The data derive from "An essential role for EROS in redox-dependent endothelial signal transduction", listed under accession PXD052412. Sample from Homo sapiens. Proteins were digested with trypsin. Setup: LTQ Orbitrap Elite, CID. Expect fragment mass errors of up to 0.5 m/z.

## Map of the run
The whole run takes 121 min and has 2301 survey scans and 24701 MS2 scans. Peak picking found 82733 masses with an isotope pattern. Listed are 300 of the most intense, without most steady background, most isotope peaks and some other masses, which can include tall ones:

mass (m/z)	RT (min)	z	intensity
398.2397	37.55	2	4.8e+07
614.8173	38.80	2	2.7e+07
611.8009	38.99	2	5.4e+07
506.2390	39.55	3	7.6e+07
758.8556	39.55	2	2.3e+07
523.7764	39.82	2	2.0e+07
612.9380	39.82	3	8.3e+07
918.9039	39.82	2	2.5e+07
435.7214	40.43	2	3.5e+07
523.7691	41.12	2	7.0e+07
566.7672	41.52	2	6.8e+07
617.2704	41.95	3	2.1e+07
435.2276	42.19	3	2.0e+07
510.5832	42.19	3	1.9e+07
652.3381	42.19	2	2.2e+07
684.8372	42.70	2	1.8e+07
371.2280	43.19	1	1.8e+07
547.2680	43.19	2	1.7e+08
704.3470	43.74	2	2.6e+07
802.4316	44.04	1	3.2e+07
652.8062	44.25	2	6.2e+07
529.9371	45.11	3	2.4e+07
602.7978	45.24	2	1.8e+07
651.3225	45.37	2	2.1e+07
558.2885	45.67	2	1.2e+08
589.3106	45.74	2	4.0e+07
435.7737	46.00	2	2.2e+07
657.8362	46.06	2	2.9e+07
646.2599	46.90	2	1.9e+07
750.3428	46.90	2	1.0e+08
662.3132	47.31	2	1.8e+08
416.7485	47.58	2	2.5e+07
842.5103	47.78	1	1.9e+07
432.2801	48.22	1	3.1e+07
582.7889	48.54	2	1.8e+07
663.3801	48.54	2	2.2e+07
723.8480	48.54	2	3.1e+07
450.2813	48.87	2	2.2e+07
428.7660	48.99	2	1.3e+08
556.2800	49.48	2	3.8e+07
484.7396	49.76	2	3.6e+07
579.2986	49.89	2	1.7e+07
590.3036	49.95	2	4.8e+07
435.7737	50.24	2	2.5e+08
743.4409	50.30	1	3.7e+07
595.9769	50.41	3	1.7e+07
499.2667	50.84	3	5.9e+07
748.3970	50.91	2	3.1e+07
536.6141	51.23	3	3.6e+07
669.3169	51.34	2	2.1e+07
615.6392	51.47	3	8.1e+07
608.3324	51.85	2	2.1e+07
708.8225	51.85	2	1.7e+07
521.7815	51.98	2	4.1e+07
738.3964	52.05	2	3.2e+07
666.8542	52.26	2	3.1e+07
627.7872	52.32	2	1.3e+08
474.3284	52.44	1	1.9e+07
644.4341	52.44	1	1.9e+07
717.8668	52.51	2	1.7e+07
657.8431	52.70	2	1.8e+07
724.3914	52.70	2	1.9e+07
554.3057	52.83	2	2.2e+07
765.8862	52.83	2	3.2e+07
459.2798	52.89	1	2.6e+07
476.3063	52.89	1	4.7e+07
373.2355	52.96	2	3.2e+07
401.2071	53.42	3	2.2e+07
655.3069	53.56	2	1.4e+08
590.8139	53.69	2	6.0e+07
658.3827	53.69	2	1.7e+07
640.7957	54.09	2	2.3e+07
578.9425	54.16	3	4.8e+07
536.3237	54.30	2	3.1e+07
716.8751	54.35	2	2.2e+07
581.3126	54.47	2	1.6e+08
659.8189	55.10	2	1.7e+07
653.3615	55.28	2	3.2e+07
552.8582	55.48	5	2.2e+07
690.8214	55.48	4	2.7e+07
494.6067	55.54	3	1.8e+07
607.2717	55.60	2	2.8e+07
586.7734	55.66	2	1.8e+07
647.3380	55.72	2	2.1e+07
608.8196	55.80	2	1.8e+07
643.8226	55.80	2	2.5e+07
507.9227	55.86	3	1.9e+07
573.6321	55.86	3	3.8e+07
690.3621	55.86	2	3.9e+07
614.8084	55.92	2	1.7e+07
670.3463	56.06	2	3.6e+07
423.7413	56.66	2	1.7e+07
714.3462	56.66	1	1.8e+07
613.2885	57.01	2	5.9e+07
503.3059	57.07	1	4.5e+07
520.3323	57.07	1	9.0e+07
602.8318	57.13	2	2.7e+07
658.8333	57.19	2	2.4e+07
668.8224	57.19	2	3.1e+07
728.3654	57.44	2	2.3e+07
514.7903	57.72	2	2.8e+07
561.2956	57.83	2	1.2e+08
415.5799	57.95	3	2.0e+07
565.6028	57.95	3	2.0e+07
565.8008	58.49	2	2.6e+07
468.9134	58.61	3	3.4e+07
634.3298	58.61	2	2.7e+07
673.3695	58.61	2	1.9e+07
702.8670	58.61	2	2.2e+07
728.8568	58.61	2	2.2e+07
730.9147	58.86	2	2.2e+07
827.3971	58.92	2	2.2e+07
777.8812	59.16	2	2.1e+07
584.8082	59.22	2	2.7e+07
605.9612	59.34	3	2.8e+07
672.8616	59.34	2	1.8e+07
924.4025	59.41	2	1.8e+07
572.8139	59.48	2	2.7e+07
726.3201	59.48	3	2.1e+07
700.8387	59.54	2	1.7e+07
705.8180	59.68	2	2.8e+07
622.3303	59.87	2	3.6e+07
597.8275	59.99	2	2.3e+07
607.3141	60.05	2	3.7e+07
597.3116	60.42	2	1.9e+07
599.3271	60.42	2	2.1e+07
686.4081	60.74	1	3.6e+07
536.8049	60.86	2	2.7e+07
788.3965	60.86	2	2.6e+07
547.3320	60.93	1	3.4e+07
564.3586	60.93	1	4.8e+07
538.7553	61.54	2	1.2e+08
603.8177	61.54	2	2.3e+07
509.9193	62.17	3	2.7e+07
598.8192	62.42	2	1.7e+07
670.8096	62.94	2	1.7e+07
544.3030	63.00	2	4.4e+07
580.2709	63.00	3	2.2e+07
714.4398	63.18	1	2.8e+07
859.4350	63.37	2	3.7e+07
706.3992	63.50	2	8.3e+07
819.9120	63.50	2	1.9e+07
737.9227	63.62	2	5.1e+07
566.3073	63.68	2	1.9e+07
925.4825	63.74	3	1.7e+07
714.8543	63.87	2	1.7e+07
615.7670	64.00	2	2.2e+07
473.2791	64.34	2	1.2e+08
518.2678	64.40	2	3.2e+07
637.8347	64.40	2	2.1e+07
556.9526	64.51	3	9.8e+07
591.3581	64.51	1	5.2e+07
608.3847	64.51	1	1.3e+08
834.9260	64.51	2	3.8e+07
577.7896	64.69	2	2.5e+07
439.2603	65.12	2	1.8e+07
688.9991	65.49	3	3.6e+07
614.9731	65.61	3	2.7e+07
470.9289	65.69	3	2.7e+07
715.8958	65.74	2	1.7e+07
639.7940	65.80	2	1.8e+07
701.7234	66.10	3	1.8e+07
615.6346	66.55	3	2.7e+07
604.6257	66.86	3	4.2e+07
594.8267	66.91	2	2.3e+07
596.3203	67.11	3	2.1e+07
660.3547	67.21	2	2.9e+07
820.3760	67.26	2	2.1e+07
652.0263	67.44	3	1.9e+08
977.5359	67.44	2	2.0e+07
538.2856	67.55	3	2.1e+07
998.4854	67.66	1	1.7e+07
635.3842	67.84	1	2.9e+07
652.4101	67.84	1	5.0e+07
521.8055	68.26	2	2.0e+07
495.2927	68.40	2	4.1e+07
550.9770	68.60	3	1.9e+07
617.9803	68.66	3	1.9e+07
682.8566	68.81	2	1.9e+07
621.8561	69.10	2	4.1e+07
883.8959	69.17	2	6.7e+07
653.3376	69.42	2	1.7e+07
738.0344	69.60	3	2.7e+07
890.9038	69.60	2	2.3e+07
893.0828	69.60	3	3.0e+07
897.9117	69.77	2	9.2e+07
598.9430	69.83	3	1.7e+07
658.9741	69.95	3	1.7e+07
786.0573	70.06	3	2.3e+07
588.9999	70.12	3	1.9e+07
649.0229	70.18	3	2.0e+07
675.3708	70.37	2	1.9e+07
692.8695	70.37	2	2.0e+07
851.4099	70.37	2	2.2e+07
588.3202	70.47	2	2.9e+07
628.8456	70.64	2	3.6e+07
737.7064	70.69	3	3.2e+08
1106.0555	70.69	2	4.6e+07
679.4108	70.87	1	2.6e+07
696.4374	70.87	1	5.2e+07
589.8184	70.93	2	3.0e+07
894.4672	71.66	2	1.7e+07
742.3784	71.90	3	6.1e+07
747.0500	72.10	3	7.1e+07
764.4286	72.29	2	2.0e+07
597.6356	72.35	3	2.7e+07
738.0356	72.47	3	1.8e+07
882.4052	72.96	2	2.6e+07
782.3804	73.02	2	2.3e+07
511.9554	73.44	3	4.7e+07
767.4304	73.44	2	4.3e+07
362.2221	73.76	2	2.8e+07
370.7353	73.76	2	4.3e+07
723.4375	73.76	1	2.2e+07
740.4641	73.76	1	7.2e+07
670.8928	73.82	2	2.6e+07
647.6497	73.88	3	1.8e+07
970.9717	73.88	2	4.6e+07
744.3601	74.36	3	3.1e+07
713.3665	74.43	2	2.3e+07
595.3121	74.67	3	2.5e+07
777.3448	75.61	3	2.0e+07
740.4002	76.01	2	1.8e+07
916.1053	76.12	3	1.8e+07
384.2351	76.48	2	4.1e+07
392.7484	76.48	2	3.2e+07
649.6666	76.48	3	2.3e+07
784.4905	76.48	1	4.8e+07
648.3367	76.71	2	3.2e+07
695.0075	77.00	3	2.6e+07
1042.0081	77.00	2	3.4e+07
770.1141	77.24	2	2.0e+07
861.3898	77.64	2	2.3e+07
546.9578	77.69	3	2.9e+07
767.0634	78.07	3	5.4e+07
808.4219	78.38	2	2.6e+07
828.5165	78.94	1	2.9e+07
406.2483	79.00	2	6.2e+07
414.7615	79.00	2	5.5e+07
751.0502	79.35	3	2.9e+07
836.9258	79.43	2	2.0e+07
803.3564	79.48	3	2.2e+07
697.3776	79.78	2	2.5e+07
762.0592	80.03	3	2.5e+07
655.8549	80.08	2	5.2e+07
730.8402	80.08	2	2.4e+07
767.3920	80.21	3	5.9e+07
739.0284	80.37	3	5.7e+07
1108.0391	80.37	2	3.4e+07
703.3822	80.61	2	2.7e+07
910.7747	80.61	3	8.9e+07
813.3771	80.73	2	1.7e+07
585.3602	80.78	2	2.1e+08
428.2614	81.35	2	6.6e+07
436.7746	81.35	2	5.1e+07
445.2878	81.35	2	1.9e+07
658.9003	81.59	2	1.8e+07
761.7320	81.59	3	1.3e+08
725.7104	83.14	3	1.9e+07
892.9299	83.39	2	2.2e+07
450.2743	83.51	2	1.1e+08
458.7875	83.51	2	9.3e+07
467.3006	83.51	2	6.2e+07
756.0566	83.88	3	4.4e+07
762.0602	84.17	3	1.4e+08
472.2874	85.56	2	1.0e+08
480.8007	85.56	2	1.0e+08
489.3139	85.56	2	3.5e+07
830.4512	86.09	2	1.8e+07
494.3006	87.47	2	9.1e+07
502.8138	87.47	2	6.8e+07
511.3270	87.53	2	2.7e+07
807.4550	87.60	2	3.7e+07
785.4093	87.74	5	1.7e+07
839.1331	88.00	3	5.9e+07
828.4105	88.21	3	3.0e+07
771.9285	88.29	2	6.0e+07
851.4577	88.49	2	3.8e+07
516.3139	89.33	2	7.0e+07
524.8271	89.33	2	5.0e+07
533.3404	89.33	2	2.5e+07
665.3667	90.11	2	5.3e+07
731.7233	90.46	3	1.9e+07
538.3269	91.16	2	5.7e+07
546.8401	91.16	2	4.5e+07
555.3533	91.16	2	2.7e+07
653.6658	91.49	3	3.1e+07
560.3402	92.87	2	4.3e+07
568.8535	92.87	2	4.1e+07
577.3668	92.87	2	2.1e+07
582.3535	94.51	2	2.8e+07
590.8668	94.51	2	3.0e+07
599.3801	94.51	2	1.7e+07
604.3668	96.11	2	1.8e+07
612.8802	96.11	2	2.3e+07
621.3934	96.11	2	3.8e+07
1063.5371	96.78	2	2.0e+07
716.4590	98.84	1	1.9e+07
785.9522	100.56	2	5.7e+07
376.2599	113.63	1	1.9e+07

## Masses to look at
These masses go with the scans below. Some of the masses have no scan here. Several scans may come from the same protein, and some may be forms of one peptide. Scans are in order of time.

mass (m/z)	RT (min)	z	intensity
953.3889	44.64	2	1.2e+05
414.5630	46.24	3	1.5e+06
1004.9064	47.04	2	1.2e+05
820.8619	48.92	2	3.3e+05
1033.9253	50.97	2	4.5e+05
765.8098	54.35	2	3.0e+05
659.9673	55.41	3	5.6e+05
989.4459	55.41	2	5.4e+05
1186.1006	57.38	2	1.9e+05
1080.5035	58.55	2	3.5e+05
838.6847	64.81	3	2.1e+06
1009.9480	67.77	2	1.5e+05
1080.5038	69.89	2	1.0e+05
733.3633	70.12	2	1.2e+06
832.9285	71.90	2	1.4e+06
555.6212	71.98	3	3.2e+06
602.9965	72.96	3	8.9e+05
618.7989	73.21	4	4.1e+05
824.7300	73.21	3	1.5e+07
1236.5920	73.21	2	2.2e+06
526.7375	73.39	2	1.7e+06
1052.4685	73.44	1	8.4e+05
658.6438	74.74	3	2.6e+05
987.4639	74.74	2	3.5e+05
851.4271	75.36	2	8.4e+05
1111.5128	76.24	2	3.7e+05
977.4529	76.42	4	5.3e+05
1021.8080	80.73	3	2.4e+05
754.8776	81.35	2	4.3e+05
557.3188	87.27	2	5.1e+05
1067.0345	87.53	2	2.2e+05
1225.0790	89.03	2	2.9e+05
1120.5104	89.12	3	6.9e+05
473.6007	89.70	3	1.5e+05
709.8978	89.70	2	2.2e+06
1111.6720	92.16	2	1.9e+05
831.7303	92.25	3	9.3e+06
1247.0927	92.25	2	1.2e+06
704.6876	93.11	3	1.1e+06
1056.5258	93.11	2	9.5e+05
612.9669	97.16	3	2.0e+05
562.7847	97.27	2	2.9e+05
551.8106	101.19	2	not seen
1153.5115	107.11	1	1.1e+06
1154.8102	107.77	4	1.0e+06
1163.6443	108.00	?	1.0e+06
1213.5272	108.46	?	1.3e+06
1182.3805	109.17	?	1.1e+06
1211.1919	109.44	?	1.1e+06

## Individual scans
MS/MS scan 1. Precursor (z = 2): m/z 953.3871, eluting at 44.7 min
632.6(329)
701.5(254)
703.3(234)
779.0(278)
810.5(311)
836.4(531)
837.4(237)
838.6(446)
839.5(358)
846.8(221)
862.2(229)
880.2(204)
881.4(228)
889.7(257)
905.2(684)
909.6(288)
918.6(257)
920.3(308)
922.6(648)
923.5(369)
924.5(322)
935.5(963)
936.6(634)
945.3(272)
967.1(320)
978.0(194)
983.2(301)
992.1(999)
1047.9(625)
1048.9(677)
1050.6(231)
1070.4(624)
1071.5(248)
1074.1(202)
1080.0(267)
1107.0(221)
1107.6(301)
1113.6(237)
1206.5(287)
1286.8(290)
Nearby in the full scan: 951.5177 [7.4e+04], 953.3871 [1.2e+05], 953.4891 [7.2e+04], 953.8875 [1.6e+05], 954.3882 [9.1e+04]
Top hit: EGTQASEGYFSQSQEEE
ID confidence: 0.30
Ions assigned: 703.3 is b7; 836.4 is y7; 837.4 is y7+i; 983.2 is y8; 1070.4 is b10; 1071.5 is b10+i

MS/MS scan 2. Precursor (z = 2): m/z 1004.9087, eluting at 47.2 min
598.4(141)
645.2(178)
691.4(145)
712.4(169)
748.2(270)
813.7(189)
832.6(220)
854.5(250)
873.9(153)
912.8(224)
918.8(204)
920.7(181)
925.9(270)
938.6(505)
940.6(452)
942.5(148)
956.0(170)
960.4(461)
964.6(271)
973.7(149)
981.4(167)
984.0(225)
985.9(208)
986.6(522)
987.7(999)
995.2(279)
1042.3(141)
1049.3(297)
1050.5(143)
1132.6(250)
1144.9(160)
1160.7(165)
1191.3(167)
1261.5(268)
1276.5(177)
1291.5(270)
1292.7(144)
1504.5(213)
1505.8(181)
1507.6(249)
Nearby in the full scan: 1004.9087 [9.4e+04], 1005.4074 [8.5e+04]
Top hit: TLWTSENQGDEGDAGEGEN
ID confidence: 0.90
Ions assigned: 691.4 is y7; 748.2 is y8; 832.6 is b7; 942.5 is b8-H2O; 960.4 is b8; 1049.3 is y11; 1050.5 is y11+i; 1132.6 is b10; 1261.5 is b11; 1291.5 is y13; 1292.7 is y13+i; 1504.5 is b14; 1507.6 is y15

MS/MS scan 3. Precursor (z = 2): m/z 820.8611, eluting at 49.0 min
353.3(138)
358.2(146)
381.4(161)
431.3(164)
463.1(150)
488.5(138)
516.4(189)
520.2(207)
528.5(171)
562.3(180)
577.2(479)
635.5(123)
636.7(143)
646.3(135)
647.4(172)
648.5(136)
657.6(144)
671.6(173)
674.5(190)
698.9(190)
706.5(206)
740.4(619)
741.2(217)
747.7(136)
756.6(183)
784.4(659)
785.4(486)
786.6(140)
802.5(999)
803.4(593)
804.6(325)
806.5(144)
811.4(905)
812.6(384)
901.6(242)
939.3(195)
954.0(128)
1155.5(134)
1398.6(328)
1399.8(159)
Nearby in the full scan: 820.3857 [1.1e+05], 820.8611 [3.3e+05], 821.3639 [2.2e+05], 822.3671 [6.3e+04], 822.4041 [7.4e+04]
Top hit: LEDEDDLAYAETEK
ID confidence: 0.99
Ions assigned: 358.2 is b3; 577.2 is y5; 740.4 is y6; 811.4 is y7; 812.6 is y7+i; 1398.6 is y12; 1399.8 is y12+i

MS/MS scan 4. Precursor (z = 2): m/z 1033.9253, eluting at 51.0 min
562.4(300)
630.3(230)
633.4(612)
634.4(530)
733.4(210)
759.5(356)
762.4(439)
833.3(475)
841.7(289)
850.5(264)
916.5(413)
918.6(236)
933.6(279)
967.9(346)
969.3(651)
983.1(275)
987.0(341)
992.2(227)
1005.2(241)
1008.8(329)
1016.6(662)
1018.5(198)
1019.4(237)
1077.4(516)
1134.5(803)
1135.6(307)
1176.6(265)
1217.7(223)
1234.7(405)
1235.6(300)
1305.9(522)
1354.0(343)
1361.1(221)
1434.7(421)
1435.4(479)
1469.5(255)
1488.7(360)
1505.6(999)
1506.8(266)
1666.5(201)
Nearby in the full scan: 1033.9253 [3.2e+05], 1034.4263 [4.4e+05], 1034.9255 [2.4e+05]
Top hit: TLWTSDTQGDEAEAGEGGEN
ID confidence: 0.90
Ions assigned: 562.4 is y6; 633.4 is y7; 762.4 is y8; 833.3 is y9; 916.5 is b8-NH3; 933.6 is b8; 1077.4 is y11; 1134.5 is y12; 1135.6 is y12+i; 1217.7 is b11-NH3; 1234.7 is b11; 1235.6 is b11+i; 1434.7 is b13; 1488.7 is b14-NH3

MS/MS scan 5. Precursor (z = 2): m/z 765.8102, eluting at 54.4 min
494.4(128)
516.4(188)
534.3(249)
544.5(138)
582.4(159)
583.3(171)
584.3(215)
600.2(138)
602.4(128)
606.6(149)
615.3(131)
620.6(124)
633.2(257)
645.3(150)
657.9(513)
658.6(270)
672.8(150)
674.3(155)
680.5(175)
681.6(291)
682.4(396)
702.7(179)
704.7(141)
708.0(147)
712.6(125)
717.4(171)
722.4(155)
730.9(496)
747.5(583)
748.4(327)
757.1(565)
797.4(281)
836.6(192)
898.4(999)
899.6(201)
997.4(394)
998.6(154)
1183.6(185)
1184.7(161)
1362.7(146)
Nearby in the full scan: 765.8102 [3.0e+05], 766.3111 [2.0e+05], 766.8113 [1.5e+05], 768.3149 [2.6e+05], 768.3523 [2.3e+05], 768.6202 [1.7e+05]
Top hit: SEMGEVTDGMMDTK
ID confidence: 0.99
Ions assigned: 494.4 is y4; 516.4 is b5-H2O; 534.3 is b5; 615.3 is b6-H2O; 633.2 is b6; 657.9 is y12^2; 682.4 is y6; 722.4 is y13^2; 757.1 is prec-H2O^2; 797.4 is y7; 898.4 is y8; 899.6 is y8+i; 997.4 is y9; 998.6 is y9+i; 1183.6 is y11; 1184.7 is y11+i

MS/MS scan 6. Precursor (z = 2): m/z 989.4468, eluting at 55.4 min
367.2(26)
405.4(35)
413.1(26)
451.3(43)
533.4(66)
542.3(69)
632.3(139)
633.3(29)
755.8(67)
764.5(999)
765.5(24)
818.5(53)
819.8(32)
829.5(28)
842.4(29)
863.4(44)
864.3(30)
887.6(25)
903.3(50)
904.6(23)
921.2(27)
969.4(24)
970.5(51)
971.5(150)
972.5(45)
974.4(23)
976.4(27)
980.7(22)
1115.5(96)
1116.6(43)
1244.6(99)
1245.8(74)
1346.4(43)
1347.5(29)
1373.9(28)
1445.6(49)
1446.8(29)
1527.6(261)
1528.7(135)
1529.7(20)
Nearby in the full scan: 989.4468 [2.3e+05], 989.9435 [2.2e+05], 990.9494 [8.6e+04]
Top hit: YSAEPGEEEPAWVQTER
ID confidence: 0.99
Ions assigned: 405.4 is y3; 451.3 is b4; 533.4 is y4; 632.3 is y5; 633.3 is y5+i; 764.5 is y13^2; 818.5 is y6; 863.4 is b8; 864.3 is b8+i; 969.4 is y8-NH3; 974.4 is b9-H2O; 1115.5 is y9; 1116.6 is y9+i; 1244.6 is y10; 1245.8 is y10+i; 1346.4 is b12; 1347.5 is b12+i; 1373.9 is y11; 1445.6 is b13; 1446.8 is b13+i; 1527.6 is y13; 1528.7 is y13+i

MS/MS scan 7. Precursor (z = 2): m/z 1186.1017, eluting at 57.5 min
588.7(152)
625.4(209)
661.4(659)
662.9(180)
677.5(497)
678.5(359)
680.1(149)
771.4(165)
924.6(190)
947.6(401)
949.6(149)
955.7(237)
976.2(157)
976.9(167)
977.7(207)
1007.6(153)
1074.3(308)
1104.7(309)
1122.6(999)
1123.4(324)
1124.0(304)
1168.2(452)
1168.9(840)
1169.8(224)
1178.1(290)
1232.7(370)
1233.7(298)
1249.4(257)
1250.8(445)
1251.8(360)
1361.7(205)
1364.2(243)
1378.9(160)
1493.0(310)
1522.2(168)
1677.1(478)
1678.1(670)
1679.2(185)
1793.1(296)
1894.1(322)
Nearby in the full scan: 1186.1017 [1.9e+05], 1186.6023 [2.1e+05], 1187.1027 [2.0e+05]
Top hit: QPGPVTN(+0.98)GQLQQPTTGAASGGYIK
ID confidence: 0.50
Next best: QPGPVTNGQ(+0.98)LQQPTTGAASGGYIK 0.05
Localization is not certain.
Ions assigned, assuming the first: 677.5 is b7-H2O or y7-H2O; 924.6 is y10; 976.9 is b10-NH3; 1007.6 is y11-H2O; 1104.7 is b11-NH3; 1122.6 is y12; 1250.8 is y13; 1251.8 is y13+i; 1361.7 is y14-NH3; 1378.9 is y14; 1677.1 is y17

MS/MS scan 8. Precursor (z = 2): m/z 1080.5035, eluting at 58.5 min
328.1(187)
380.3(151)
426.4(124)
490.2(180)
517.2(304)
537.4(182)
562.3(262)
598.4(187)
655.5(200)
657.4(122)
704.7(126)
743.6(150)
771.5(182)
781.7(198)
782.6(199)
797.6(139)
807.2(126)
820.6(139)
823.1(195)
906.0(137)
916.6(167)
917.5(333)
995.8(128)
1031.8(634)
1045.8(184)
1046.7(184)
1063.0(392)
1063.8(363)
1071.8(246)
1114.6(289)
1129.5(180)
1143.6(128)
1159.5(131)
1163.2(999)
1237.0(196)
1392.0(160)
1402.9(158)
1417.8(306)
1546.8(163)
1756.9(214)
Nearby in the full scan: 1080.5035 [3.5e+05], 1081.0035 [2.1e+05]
Top hit: LEEELEEEQGNTELINDR
ID confidence: 0.85
Ions assigned: 517.2 is y4; 743.6 is b6; 1031.8 is y9; 1071.8 is prec-H2O^2; 1129.5 is b9; 1159.5 is y10; 1417.8 is y12; 1546.8 is y13; 1756.9 is b15

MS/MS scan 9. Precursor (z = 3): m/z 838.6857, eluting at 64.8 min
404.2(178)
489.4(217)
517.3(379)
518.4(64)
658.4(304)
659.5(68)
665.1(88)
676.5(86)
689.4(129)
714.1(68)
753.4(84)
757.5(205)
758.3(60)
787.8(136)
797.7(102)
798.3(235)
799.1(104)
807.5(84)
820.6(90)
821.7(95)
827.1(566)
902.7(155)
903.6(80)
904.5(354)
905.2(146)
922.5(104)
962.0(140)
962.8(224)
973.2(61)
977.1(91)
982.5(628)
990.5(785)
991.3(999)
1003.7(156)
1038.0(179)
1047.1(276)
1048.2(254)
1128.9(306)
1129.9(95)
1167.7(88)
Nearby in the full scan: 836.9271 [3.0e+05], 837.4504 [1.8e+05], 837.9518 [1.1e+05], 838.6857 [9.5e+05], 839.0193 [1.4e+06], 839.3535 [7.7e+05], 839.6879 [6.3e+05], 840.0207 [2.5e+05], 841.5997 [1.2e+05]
Top hit: EEYIGDMYSHDGNTDEPEWVK
ID confidence: 0.99
Ions assigned: 658.4 is y5; 659.5 is y5+i; 689.4 is b6-H2O; 714.1 is y12^2; 757.5 is y13^2; 787.8 is y6; 820.6 is b7-H2O; 902.7 is y7; 903.6 is y7+i; 904.5 is y15^2; 962.0 is y16^2; 990.5 is y17^2; 1003.7 is y8; 1047.1 is y18^2; 1128.9 is y19^2

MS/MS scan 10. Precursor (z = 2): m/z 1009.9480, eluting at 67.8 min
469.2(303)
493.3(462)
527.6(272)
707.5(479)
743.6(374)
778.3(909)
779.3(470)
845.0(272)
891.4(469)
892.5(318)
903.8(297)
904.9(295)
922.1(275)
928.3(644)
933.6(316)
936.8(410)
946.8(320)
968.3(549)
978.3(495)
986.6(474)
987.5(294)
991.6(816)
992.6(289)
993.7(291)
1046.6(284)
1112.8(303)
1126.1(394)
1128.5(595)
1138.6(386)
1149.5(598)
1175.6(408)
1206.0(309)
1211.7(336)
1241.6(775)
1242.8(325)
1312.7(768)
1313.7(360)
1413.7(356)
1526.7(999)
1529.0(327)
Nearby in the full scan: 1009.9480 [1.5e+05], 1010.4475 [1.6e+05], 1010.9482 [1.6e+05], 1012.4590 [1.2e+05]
Top hit: AVTNEPEEEELATLSEEE
ID confidence: 0.90
Ions assigned: 493.3 is y4; 707.5 is y6; 778.3 is y7; 779.3 is y7+i; 891.4 is y8; 892.5 is y8+i; 1128.5 is b10; 1149.5 is y10; 1241.6 is b11; 1312.7 is b12; 1313.7 is b12+i; 1413.7 is b13; 1526.7 is b14

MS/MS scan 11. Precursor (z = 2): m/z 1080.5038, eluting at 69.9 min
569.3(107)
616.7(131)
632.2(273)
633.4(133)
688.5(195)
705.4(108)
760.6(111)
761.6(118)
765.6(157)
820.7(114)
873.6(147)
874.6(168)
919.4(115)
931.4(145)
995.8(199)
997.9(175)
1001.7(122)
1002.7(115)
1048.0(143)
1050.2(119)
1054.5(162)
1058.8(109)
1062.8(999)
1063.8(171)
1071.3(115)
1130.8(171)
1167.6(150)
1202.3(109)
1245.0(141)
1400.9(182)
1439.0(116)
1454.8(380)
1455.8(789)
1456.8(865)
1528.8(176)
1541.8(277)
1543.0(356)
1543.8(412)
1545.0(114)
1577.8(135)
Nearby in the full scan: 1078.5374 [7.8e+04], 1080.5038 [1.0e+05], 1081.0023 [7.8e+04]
Top hit: NCGCLGASPNLEQLQEENLK
ID confidence: 0.90
Ions assigned: 632.2 is y5; 688.5 is b8-H2O; 760.6 is y6; 873.6 is y7; 1001.7 is y8; 1130.8 is y9; 1400.9 is b14; 1454.8 is y12; 1528.8 is b15; 1541.8 is y13

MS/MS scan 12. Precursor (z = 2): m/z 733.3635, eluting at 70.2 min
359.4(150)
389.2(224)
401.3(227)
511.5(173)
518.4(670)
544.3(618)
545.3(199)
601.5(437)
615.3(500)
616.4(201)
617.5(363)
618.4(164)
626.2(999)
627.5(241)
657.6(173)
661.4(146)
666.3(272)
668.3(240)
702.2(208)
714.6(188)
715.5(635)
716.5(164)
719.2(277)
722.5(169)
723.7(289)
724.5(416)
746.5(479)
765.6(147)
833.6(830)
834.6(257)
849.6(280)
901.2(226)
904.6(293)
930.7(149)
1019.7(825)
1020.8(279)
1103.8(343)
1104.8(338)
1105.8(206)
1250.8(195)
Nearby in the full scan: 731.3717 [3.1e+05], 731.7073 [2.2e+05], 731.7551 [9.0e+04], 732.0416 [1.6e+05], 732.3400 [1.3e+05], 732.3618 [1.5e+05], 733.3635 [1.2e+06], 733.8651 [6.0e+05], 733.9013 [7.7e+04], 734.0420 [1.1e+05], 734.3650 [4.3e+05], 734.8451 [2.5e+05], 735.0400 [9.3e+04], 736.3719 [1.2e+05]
Top hit: ELGFDASEVELTR
ID confidence: 0.99
Ions assigned: 518.4 is y4; 544.3 is b5-H2O; 545.3 is b5-H2O+i; 615.3 is b6-H2O; 616.4 is b6-H2O+i; 617.5 is y5; 618.4 is y5+i; 724.5 is prec-H2O^2; 746.5 is y6; 833.6 is y7; 834.6 is y7+i; 849.6 is b8; 904.6 is y8; 1019.7 is y9; 1020.8 is y9+i

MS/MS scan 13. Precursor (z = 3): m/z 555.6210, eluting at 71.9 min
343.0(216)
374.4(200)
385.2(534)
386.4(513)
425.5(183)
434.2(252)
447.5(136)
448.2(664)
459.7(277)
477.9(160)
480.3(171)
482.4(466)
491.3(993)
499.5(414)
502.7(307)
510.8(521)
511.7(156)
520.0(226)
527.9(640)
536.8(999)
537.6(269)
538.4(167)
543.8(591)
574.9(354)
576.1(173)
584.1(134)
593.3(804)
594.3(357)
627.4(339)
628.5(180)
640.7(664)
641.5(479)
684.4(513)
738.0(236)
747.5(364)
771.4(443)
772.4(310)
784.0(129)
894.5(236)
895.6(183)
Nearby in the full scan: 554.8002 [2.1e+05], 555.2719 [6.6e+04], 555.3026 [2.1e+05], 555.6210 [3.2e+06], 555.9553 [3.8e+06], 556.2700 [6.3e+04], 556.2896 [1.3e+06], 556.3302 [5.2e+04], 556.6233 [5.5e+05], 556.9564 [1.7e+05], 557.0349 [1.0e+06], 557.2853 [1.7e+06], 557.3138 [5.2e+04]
Top hit: DHINLPGFSGQNPLR
ID confidence: 0.99
Ions assigned: 343.0 is y6^2; 374.4 is b7^2; 385.2 is y3; 448.2 is b8^2; 459.7 is y8^2; 480.3 is b4; 491.3 is b9^2; 499.5 is y4; 520.0 is b10^2; 536.8 is y10^2; 584.1 is b11^2; 593.3 is b5 or y11^2; 627.4 is y5; 628.5 is y5+i; 640.7 is b12^2; 684.4 is y6; 771.4 is y7; 894.5 is b8

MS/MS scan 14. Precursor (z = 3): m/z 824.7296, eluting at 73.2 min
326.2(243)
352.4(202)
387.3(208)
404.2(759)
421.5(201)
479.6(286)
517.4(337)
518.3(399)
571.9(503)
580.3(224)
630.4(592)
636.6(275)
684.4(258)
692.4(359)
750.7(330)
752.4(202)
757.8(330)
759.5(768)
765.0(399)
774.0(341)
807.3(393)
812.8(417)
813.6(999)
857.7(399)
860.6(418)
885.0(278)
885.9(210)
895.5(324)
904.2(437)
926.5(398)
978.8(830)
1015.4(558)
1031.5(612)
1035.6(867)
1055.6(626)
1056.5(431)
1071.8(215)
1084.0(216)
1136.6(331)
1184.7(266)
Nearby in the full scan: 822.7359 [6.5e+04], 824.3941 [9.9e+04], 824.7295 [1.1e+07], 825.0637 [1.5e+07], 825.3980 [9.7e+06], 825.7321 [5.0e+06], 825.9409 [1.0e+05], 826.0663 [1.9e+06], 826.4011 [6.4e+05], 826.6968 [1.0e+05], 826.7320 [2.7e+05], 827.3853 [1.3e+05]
Compared with scan 8, the neutral mass is about 312.17 Da heavier. Shared peaks include scan 8's y4 and y9. Shifted by that mass: that scan's b6 to 1055.6 (b9 here).
Top hit: IAQLEEELEEEQGNTELINDR
ID confidence: 0.99
Ions assigned: 387.3 is y3-NH3; 404.2 is y3; 517.4 is y4; 580.3 is y10^2; 630.4 is y5; 684.4 is b6; 759.5 is y6; 774.0 is y13^2; 807.3 is b14^2; 813.6 is b7; 857.7 is b15^2; 860.6 is y7; 926.5 is b8; 978.8 is b17^2; 1031.5 is y9; 1055.6 is b9; 1056.5 is b9+i; 1184.7 is b10

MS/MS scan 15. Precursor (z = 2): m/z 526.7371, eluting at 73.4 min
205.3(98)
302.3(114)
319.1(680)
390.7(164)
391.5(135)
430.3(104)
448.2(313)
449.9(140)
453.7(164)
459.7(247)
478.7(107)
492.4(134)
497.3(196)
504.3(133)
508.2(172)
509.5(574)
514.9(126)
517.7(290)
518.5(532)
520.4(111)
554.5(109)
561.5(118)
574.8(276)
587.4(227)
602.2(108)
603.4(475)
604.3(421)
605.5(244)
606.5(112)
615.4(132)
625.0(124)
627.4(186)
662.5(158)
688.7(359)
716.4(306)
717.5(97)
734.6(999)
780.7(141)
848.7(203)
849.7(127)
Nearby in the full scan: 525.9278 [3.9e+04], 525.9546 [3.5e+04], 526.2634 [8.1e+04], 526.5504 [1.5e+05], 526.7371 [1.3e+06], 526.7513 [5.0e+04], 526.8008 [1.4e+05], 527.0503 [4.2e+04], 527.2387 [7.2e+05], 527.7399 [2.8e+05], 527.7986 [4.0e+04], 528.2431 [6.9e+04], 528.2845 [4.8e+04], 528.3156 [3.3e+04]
Top hit: DFQTLENW
ID confidence: 0.99
Ions assigned: 205.3 is y1; 302.3 is y2-NH3; 319.1 is y2; 430.3 is y3-H2O; 448.2 is y3; 492.4 is b4; 517.7 is prec-H2O^2; 561.5 is y4; 587.4 is b5-H2O; 605.5 is b5; 606.5 is b5+i; 662.5 is y5; 716.4 is b6-H2O; 734.6 is b6; 848.7 is b7; 849.7 is b7+i

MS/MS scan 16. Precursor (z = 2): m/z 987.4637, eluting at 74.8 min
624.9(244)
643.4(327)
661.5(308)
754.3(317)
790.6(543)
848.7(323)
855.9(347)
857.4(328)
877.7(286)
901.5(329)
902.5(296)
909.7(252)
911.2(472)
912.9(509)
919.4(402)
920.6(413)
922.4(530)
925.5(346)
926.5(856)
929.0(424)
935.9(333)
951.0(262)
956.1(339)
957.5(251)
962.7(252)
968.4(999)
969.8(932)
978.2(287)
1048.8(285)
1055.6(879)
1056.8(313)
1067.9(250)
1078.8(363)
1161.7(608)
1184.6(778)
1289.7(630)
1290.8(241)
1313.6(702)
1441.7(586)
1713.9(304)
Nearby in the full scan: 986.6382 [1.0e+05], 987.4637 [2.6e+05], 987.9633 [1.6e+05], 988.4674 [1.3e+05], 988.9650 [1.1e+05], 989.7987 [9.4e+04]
Against scan 14, the neutral mass is about 498.25 Da lighter. The peaks in common include scan 14's b8, b9 and b10.
Top hit: IAQLEEELEEEQGNTEL
ID confidence: 0.99
Ions assigned: 661.5 is y6; 919.4 is y8; 926.5 is b8; 978.2 is prec-H2O^2; 1055.6 is b9; 1056.8 is b9+i; 1161.7 is y10; 1184.6 is b10; 1313.6 is b11; 1441.7 is b12; 1713.9 is b15

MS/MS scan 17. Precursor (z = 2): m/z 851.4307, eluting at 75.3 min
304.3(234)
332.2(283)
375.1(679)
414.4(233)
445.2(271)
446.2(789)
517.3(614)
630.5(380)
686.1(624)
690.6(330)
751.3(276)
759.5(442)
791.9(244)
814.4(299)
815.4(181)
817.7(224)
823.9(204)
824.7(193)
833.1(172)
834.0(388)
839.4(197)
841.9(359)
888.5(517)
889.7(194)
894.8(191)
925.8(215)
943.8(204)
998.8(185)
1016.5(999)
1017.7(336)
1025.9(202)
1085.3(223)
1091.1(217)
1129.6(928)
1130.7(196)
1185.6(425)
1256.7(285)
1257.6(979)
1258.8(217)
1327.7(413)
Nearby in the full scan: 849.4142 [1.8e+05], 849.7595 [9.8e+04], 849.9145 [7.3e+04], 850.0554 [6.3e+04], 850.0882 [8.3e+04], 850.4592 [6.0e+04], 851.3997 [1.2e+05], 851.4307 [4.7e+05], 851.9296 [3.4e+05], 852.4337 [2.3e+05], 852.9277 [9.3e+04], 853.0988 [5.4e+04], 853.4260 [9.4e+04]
Top hit: AEMIQLQEELAAAER
ID confidence: 0.99
Ions assigned: 304.3 is y2 or a3; 332.2 is b3; 375.1 is y3; 445.2 is b4 or y8^2; 446.2 is y4; 517.3 is y5; 630.5 is y6; 686.1 is y12^2; 751.3 is y13^2; 759.5 is y7; 814.4 is b7; 815.4 is b7+i; 841.9 is prec-H2O^2; 888.5 is y8; 889.7 is y8+i; 1016.5 is y9; 1017.7 is y9+i; 1129.6 is y10; 1130.7 is y10+i; 1185.6 is b10; 1256.7 is b11; 1257.6 is y11; 1258.8 is y11+i; 1327.7 is b12

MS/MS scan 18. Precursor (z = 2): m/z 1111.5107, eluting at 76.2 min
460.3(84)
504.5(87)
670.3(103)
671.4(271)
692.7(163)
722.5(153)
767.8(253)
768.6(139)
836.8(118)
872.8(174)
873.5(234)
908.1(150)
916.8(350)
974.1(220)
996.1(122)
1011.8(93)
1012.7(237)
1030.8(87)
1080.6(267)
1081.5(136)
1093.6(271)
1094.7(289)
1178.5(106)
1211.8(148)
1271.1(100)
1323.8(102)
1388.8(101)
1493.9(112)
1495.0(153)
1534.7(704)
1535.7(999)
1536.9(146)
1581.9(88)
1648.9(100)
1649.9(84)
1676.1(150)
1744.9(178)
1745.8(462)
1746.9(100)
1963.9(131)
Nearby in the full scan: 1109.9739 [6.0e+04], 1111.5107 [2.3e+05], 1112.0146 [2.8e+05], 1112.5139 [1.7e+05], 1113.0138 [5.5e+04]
Top hit: YLNSPLPDEIDENSMEDIK
ID confidence: 0.90
Ions assigned: 460.3 is b4-H2O; 504.5 is y4; 670.3 is b6-H2O; 671.4 is b6-NH3; 722.5 is y6; 768.6 is b7-NH3; 916.8 is y16^2; 1011.8 is b9-H2O; 1012.7 is b9-NH3; 1080.6 is y9; 1081.5 is y9+i; 1534.7 is y13; 1744.9 is y15

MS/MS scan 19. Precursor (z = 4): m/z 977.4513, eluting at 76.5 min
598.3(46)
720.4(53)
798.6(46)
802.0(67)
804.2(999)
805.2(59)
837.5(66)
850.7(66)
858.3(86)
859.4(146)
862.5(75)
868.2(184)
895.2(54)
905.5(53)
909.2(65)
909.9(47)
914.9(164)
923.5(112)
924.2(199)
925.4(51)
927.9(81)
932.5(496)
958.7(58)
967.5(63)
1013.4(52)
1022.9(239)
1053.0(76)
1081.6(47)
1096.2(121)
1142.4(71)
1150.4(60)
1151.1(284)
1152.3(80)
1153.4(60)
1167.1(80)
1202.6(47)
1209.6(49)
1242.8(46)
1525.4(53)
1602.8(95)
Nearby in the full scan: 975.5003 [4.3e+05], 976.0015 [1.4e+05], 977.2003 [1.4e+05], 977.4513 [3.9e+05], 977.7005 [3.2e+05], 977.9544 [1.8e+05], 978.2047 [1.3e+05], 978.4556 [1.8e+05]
Top hit: YDEEGGGEEDQDYDLSQLQQPDTVEPDAIKPVGIR with an M+1 precursor
ID confidence: 0.75
Ions assigned: 804.2 is y15^2; 837.5 is b8; 858.3 is b15^2; 868.2 is y16^2; 932.5 is y17^2; 1013.4 is b18-H2O^2; 1053.0 is y19^2; 1096.2 is y20^2; 1150.4 is b20^2; 1167.1 is y32^3; 1209.6 is b11; 1602.8 is b14

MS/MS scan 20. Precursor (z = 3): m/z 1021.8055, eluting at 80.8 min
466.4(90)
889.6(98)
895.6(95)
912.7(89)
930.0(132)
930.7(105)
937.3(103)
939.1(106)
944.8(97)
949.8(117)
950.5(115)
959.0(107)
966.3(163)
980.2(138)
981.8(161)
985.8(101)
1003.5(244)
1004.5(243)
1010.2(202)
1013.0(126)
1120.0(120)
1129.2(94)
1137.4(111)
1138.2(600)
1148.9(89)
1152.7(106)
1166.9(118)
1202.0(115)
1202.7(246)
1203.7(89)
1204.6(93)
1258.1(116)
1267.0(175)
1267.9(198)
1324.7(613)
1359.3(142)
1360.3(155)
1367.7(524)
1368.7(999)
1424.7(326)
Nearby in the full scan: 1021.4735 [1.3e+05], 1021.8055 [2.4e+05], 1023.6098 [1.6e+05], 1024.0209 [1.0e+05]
Top hit: TNISDEESEQATEMLVHNAQNLM(+15.99)QSVK with an M+1 precursor
ID confidence: 0.20
Next best: TNISDEESEQATEMLVHNAQN(+0.98)LM(+15.99)QSVK 0.10; TNISDEESEQATEMLVHN(+0.98)AQNLM(+15.99)QSVK 0.10; TNISDEESEQ(+0.98)ATEMLVHNAQNLM(+15.99)QSVK 0.05
Ions assigned, assuming the first: 889.6 is b16^2; 930.0 is y16^2; 1137.4 is y20^2; 1202.0 is y21^2; 1204.6 is b11; 1267.0 is y22^2; 1367.7 is y24^2

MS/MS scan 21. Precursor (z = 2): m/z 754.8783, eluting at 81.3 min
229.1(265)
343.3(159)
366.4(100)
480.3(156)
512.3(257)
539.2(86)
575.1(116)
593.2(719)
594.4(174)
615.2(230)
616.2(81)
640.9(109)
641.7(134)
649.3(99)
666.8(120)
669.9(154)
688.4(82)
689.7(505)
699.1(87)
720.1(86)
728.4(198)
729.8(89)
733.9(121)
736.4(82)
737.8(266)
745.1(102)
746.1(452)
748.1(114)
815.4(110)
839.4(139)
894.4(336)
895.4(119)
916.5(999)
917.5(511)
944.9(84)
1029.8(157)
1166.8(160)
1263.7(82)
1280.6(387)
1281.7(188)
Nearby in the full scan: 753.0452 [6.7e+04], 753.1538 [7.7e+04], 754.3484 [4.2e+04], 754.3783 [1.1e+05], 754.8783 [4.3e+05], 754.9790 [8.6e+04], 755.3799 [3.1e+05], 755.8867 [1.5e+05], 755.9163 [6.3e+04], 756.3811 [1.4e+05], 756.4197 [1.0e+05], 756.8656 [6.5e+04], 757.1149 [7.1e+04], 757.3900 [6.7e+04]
Relative to scan 13, this peptide measures about 156.10 Da lighter. The peaks in common include scan 13's b4, b8 and b12^2. Moved by the same mass: that scan's y3 to 229.1 (y2 here), y4 to 343.3 (y3 here), y7 to 615.2 (y6 here).
Top hit: DHINLPGFSGQNPL
ID confidence: 0.99
Ions assigned: 229.1 is y2; 343.3 is y3; 366.4 is b3; 480.3 is b4; 593.2 is b5; 594.4 is b5+i; 615.2 is y6; 616.2 is y6+i; 640.9 is b12^2; 689.7 is b13^2; 746.1 is prec-H2O^2; 894.4 is b8; 895.4 is b8+i; 916.5 is y9; 917.5 is y9+i; 1029.8 is y10; 1166.8 is b11; 1263.7 is b12-NH3; 1280.6 is b12; 1281.7 is b12+i

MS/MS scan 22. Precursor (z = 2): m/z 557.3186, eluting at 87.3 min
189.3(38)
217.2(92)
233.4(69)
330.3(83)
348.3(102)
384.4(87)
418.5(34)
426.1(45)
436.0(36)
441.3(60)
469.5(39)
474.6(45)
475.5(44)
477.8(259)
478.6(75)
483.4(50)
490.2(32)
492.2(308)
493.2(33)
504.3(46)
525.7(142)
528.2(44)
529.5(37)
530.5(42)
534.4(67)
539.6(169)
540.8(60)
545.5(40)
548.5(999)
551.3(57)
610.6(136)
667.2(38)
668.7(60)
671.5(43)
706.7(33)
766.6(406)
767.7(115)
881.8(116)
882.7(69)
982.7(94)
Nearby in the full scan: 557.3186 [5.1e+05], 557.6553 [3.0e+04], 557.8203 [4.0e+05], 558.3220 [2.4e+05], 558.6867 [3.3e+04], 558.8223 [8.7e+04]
Top hit: VFHLLGVDTL
ID confidence: 0.99
Ions assigned: 233.4 is y2; 330.3 is y3-H2O; 348.3 is y3; 384.4 is b3; 469.5 is a4; 492.2 is b9^2; 504.3 is y5; 548.5 is prec-H2O^2; 610.6 is b5; 766.6 is b7; 767.7 is b7+i; 881.8 is b8; 882.7 is b8+i; 982.7 is b9

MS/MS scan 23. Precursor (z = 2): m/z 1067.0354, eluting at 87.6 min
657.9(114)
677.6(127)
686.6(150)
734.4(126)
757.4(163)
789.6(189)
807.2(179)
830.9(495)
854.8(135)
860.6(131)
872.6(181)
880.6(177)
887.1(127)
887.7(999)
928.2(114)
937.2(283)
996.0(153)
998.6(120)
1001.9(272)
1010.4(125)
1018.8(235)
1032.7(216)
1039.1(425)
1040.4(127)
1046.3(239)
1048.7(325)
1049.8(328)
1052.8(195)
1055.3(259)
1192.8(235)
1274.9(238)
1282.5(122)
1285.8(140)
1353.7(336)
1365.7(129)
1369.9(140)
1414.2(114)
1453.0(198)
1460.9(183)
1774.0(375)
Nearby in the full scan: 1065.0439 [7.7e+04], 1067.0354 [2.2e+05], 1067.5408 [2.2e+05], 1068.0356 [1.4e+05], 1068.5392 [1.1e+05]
Top hit: SGFEPASLKEEVGEEAIVEL
ID confidence: 0.65
Ions assigned: 789.6 is b8; 830.9 is b16^2; 887.7 is b17^2; 937.2 is b18^2; 1001.9 is b19^2; 1274.9 is b12; 1460.9 is b14; 1774.0 is b17

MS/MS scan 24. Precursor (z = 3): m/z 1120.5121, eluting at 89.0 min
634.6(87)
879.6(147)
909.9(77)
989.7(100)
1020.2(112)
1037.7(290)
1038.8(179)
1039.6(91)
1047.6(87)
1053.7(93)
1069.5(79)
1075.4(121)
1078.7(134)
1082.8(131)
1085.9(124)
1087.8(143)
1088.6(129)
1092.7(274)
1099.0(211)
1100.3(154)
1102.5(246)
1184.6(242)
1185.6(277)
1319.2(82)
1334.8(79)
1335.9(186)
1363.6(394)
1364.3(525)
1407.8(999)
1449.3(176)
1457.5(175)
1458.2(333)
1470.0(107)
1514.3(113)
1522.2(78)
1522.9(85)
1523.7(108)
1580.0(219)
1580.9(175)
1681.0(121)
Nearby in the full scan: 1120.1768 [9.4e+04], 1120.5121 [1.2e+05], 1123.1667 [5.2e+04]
Top hit: VTDETSGCSLTCAQFHPDGLIFGTGTMDSQIK
ID confidence: 0.90
Ions assigned: 879.6 is y8; 909.9 is y26^3; 1037.7 is y10; 1038.8 is y10+i; 1087.8 is y31^3; 1088.6 is b21^2; 1184.6 is y11; 1335.9 is y25^2; 1364.3 is y26^2; 1407.8 is y27^2; 1449.3 is y28-H2O^2; 1458.2 is y28^2; 1522.9 is y29^2; 1681.0 is b16

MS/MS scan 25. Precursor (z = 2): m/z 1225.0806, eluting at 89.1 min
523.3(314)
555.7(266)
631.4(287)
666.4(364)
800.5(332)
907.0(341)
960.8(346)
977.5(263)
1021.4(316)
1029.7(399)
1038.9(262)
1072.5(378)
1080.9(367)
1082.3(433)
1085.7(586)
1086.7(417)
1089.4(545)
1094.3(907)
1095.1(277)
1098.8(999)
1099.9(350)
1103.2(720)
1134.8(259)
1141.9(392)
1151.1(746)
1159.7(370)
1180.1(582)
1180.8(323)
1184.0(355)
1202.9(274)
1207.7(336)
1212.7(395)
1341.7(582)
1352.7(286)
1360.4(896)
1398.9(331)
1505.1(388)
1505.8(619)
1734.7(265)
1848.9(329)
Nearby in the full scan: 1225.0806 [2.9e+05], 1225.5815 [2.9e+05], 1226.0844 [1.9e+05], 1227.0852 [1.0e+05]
Top hit: FAHTNVESLVNEYDDNGEGIIL
ID confidence: 0.90
Ions assigned: 1098.8 is b10; 1099.9 is b10+i; 1103.2 is b20^2; 1159.7 is b21^2; 1212.7 is b11; 1341.7 is b12; 1505.1 is b13; 1734.7 is b15; 1848.9 is b16

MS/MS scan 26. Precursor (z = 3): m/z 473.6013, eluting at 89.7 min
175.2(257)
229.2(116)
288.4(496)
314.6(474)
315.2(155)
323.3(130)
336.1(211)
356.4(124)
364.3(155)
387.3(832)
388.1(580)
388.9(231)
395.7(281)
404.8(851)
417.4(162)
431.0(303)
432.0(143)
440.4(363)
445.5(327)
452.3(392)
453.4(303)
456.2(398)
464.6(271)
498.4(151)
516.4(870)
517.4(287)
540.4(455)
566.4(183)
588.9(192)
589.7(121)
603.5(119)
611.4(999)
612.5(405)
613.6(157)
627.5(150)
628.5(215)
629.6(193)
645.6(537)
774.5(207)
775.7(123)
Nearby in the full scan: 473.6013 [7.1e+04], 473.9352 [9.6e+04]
Top hit: LELLAAYEEVIR
ID confidence: 0.99
Ions assigned: 175.2 is y1; 288.4 is y2; 323.3 is y5^2; 356.4 is b3; 387.3 is y3; 404.8 is y6^2; 440.4 is y7^2; 452.3 is b8^2; 498.4 is y4-H2O; 516.4 is y4; 517.4 is y4+i; 540.4 is b5; 566.4 is b10^2; 588.9 is y10^2; 611.4 is b6; 612.5 is b6+i; 645.6 is y5; 774.5 is b7; 775.7 is b7+i

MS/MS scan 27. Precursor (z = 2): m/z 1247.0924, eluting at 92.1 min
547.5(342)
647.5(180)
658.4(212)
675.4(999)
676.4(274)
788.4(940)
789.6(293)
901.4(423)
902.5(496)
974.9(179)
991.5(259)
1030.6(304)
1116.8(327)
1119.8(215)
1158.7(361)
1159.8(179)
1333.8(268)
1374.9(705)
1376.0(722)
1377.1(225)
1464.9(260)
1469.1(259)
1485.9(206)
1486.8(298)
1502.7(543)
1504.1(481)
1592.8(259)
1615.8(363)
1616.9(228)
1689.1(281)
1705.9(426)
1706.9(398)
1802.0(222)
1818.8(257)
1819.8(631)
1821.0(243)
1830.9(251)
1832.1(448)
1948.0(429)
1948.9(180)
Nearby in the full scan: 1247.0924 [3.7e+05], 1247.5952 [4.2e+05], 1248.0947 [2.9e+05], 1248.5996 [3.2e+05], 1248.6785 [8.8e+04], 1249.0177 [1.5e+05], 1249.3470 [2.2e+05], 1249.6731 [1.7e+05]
Top hit: DFSALESQLQDTQELLQEENR
ID confidence: 0.99
Ions assigned: 547.5 is y4; 658.4 is y5-NH3; 675.4 is y5; 676.4 is y5+i; 788.4 is y6; 789.6 is y6+i; 901.4 is y7; 991.5 is b9; 1030.6 is y8; 1158.7 is y9; 1159.8 is y9+i; 1374.9 is y11; 1376.0 is y11+i; 1502.7 is y12; 1592.8 is b14; 1615.8 is y13; 1616.9 is y13+i; 1705.9 is b15; 1706.9 is b15+i; 1802.0 is b16-NH3; 1818.8 is b16; 1830.9 is y15

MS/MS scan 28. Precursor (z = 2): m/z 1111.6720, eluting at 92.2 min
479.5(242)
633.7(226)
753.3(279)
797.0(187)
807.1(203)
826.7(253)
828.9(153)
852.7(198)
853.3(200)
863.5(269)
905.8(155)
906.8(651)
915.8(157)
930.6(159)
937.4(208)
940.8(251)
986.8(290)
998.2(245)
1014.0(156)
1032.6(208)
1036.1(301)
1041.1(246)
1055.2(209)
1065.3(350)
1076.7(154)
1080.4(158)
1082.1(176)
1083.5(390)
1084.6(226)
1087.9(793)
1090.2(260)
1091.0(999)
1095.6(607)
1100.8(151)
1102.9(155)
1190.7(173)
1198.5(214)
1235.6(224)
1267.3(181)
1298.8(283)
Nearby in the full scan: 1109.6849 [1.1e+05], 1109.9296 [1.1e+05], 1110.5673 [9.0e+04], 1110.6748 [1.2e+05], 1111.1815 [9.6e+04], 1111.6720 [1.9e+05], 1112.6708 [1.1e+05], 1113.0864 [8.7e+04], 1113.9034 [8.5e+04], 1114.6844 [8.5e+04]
Top hit: MSSRIARALALVVTLLHLTR with an M+1 precursor
ID confidence: 0.60
Ions assigned: 853.3 is y7; 1235.6 is y11

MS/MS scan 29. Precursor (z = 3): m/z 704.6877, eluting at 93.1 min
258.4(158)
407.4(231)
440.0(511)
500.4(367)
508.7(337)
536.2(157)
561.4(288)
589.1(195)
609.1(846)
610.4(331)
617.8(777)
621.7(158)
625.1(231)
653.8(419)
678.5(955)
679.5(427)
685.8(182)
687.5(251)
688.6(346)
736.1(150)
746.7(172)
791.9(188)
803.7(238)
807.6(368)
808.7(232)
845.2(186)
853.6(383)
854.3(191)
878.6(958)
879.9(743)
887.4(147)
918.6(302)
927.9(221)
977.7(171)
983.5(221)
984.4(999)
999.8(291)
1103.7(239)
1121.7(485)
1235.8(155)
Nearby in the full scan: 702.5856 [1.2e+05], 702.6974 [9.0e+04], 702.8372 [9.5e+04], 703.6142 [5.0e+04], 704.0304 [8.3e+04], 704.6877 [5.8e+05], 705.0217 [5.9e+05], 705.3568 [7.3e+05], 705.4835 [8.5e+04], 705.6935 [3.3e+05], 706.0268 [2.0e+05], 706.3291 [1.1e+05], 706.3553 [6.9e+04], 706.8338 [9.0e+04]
Top hit: ALTENNFDDTIAEGITFIK
ID confidence: 0.90
Ions assigned: 258.4 is a3; 407.4 is y3; 440.0 is y8^2; 508.7 is y4; 561.4 is b10^2; 609.1 is b11-H2O^2; 617.8 is b11^2; 621.7 is y5; 653.8 is b12^2; 678.5 is y6; 679.5 is y6+i; 746.7 is b14^2; 807.6 is y7; 808.7 is y7+i; 853.6 is b16^2; 878.6 is y8; 983.5 is b18^2; 1121.7 is b10

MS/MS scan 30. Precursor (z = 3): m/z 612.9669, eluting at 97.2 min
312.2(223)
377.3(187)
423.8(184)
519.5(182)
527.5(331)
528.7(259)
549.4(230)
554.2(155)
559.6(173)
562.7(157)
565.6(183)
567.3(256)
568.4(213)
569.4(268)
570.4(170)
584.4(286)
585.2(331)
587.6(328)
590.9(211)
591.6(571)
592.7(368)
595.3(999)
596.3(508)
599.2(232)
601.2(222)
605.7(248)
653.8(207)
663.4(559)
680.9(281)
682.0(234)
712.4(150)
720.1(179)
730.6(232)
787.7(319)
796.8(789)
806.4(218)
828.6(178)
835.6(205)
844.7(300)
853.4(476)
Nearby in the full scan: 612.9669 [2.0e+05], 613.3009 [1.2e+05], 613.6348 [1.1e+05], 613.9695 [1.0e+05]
Top hit: DFSALESQLQDTQELL
ID confidence: 0.45
Ions assigned: 663.4 is b6; 796.8 is b14^2; 844.7 is b15-H2O^2; 853.4 is b15^2

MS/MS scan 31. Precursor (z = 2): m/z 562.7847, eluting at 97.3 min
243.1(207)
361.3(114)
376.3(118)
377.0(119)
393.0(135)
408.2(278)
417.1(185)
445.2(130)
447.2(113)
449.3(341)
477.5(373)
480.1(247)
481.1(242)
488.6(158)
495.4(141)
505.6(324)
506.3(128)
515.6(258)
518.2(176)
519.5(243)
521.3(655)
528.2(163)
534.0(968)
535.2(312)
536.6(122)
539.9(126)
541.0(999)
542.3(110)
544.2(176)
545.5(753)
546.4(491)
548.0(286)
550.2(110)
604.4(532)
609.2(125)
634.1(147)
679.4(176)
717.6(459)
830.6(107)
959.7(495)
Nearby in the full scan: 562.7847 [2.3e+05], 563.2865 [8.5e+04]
Top hit: DQNFVILEF
ID confidence: 0.98
Ions assigned: 408.2 is y3; 505.6 is b4; 521.3 is y4; 604.4 is b5; 717.6 is b6; 830.6 is b7; 959.7 is b8

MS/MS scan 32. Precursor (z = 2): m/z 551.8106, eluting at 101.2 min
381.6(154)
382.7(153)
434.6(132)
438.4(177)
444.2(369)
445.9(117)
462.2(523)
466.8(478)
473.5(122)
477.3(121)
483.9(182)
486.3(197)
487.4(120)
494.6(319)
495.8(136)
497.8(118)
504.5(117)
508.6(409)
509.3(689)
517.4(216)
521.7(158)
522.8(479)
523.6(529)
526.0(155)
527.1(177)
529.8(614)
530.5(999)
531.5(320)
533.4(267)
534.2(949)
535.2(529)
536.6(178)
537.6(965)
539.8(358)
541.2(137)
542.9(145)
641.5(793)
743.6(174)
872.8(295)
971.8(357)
Top hit: GFGSLPALEVL
ID confidence: 0.99
Ions assigned: 462.2 is b5; 473.5 is y4; 542.9 is prec-H2O^2; 641.5 is y6; 743.6 is b8; 872.8 is b9; 971.8 is b10

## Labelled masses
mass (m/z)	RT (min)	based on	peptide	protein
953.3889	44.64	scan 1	EGTQASEGYFSQSQEEE (only a guess)	DBN1, if the peptide is right
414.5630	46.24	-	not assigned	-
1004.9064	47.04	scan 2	TLWTSENQGDEGDAGEGEN	YWHAB
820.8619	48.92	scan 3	LEDEDDLAYAETEK	DYNC1H1
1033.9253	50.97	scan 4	TLWTSDTQGDEAEAGEGGEN	YWHAZ
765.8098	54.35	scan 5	SEMGEVTDGMMDTK	CCDC47
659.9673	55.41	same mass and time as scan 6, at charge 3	YSAEPGEEEPAWVQTER	RCN3
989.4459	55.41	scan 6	YSAEPGEEEPAWVQTER	RCN3
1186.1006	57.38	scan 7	QPGPVTN(+0.98)GQLQQPTTGAASGGYIK (only a guess)	SNAP23, if the peptide is right
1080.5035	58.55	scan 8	LEEELEEEQGNTELINDR	MYH9
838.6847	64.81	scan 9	EEYIGDMYSHDGNTDEPEWVK	CALU
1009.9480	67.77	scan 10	AVTNEPEEEELATLSEEE	MARS1
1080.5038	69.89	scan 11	NCGCLGASPNLEQLQEENLK	RARS1
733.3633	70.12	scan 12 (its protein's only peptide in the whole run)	ELGFDASEVELTR	CCN1 (rests on one peptide)
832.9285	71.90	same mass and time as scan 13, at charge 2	DHINLPGFSGQNPLR	PNP
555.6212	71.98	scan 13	DHINLPGFSGQNPLR	PNP
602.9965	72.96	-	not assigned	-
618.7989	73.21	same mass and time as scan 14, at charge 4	IAQLEEELEEEQGNTELINDR	MYH9
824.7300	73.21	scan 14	IAQLEEELEEEQGNTELINDR	MYH9
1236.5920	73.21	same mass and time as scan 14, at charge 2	IAQLEEELEEEQGNTELINDR	MYH9
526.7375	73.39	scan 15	DFQTLENW	TXNDC5
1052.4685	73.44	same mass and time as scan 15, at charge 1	DFQTLENW	TXNDC5
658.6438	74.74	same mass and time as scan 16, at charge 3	IAQLEEELEEEQGNTEL	MYH9
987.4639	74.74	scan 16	IAQLEEELEEEQGNTEL	MYH9
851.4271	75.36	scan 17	AEMIQLQEELAAAER	MYH9
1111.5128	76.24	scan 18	YLNSPLPDEIDENSMEDIK	CLIC4
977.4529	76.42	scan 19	YDEEGGGEEDQDYDLSQLQQPDTVEPDAIKPVGIR with an M+1 precursor (uncertain)	CDH2, if the peptide is right
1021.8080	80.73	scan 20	TNISDEESEQATEMLVHNAQNLM(+15.99)QSVK with an M+1 precursor (only a guess)	VCL, if the peptide is right
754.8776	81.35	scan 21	DHINLPGFSGQNPL	PNP
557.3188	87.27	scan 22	VFHLLGVDTL	PNP
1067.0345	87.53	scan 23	SGFEPASLKEEVGEEAIVEL (uncertain)	MYH9, if the peptide is right
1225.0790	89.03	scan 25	FAHTNVESLVNEYDDNGEGIIL	PDIA3
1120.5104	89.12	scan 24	VTDETSGCSLTCAQFHPDGLIFGTGTMDSQIK	PRPF19
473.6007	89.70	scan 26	LELLAAYEEVIR	DBN1
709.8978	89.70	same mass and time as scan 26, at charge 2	LELLAAYEEVIR	DBN1
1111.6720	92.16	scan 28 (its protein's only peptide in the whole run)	MSSRIARALALVVTLLHLTR with an M+1 precursor (uncertain)	CCN1, if the peptide is right (rests on one peptide)
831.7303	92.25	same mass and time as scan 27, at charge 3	DFSALESQLQDTQELLQEENR	MYH9
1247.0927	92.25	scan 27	DFSALESQLQDTQELLQEENR	MYH9
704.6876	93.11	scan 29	ALTENNFDDTIAEGITFIK	TXNDC5
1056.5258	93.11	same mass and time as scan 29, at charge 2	ALTENNFDDTIAEGITFIK	TXNDC5
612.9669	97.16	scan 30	DFSALESQLQDTQELL (only a guess)	MYH9, if the peptide is right
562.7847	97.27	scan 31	DQNFVILEF	PECAM1
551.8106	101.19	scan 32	GFGSLPALEVL	RSU1
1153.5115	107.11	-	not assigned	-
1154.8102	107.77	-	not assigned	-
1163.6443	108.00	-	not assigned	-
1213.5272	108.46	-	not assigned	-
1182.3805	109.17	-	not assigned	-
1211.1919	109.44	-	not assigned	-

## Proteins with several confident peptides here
- Scans 8, 14, 16, 17 and 27: 5 peptides of Myosin-9 (MYH9, P35579). These scans cover residues 1302-1322, 1680-1694 and 1731-1751 of its 1960 residues. Scans 23 and 30 may belong here too.
- Scans 13, 21 and 22: 3 peptides of Purine nucleoside phosphorylase (PNP, P00491). These scans cover residues 102-111 and 134-148 of its 289 residues.
- Scans 15 and 29: 2 peptides of Thioredoxin domain-containing protein 5 (TXNDC5, Q8NBS9). These scans cover residues 156-163 and 326-344 of its 432 residues.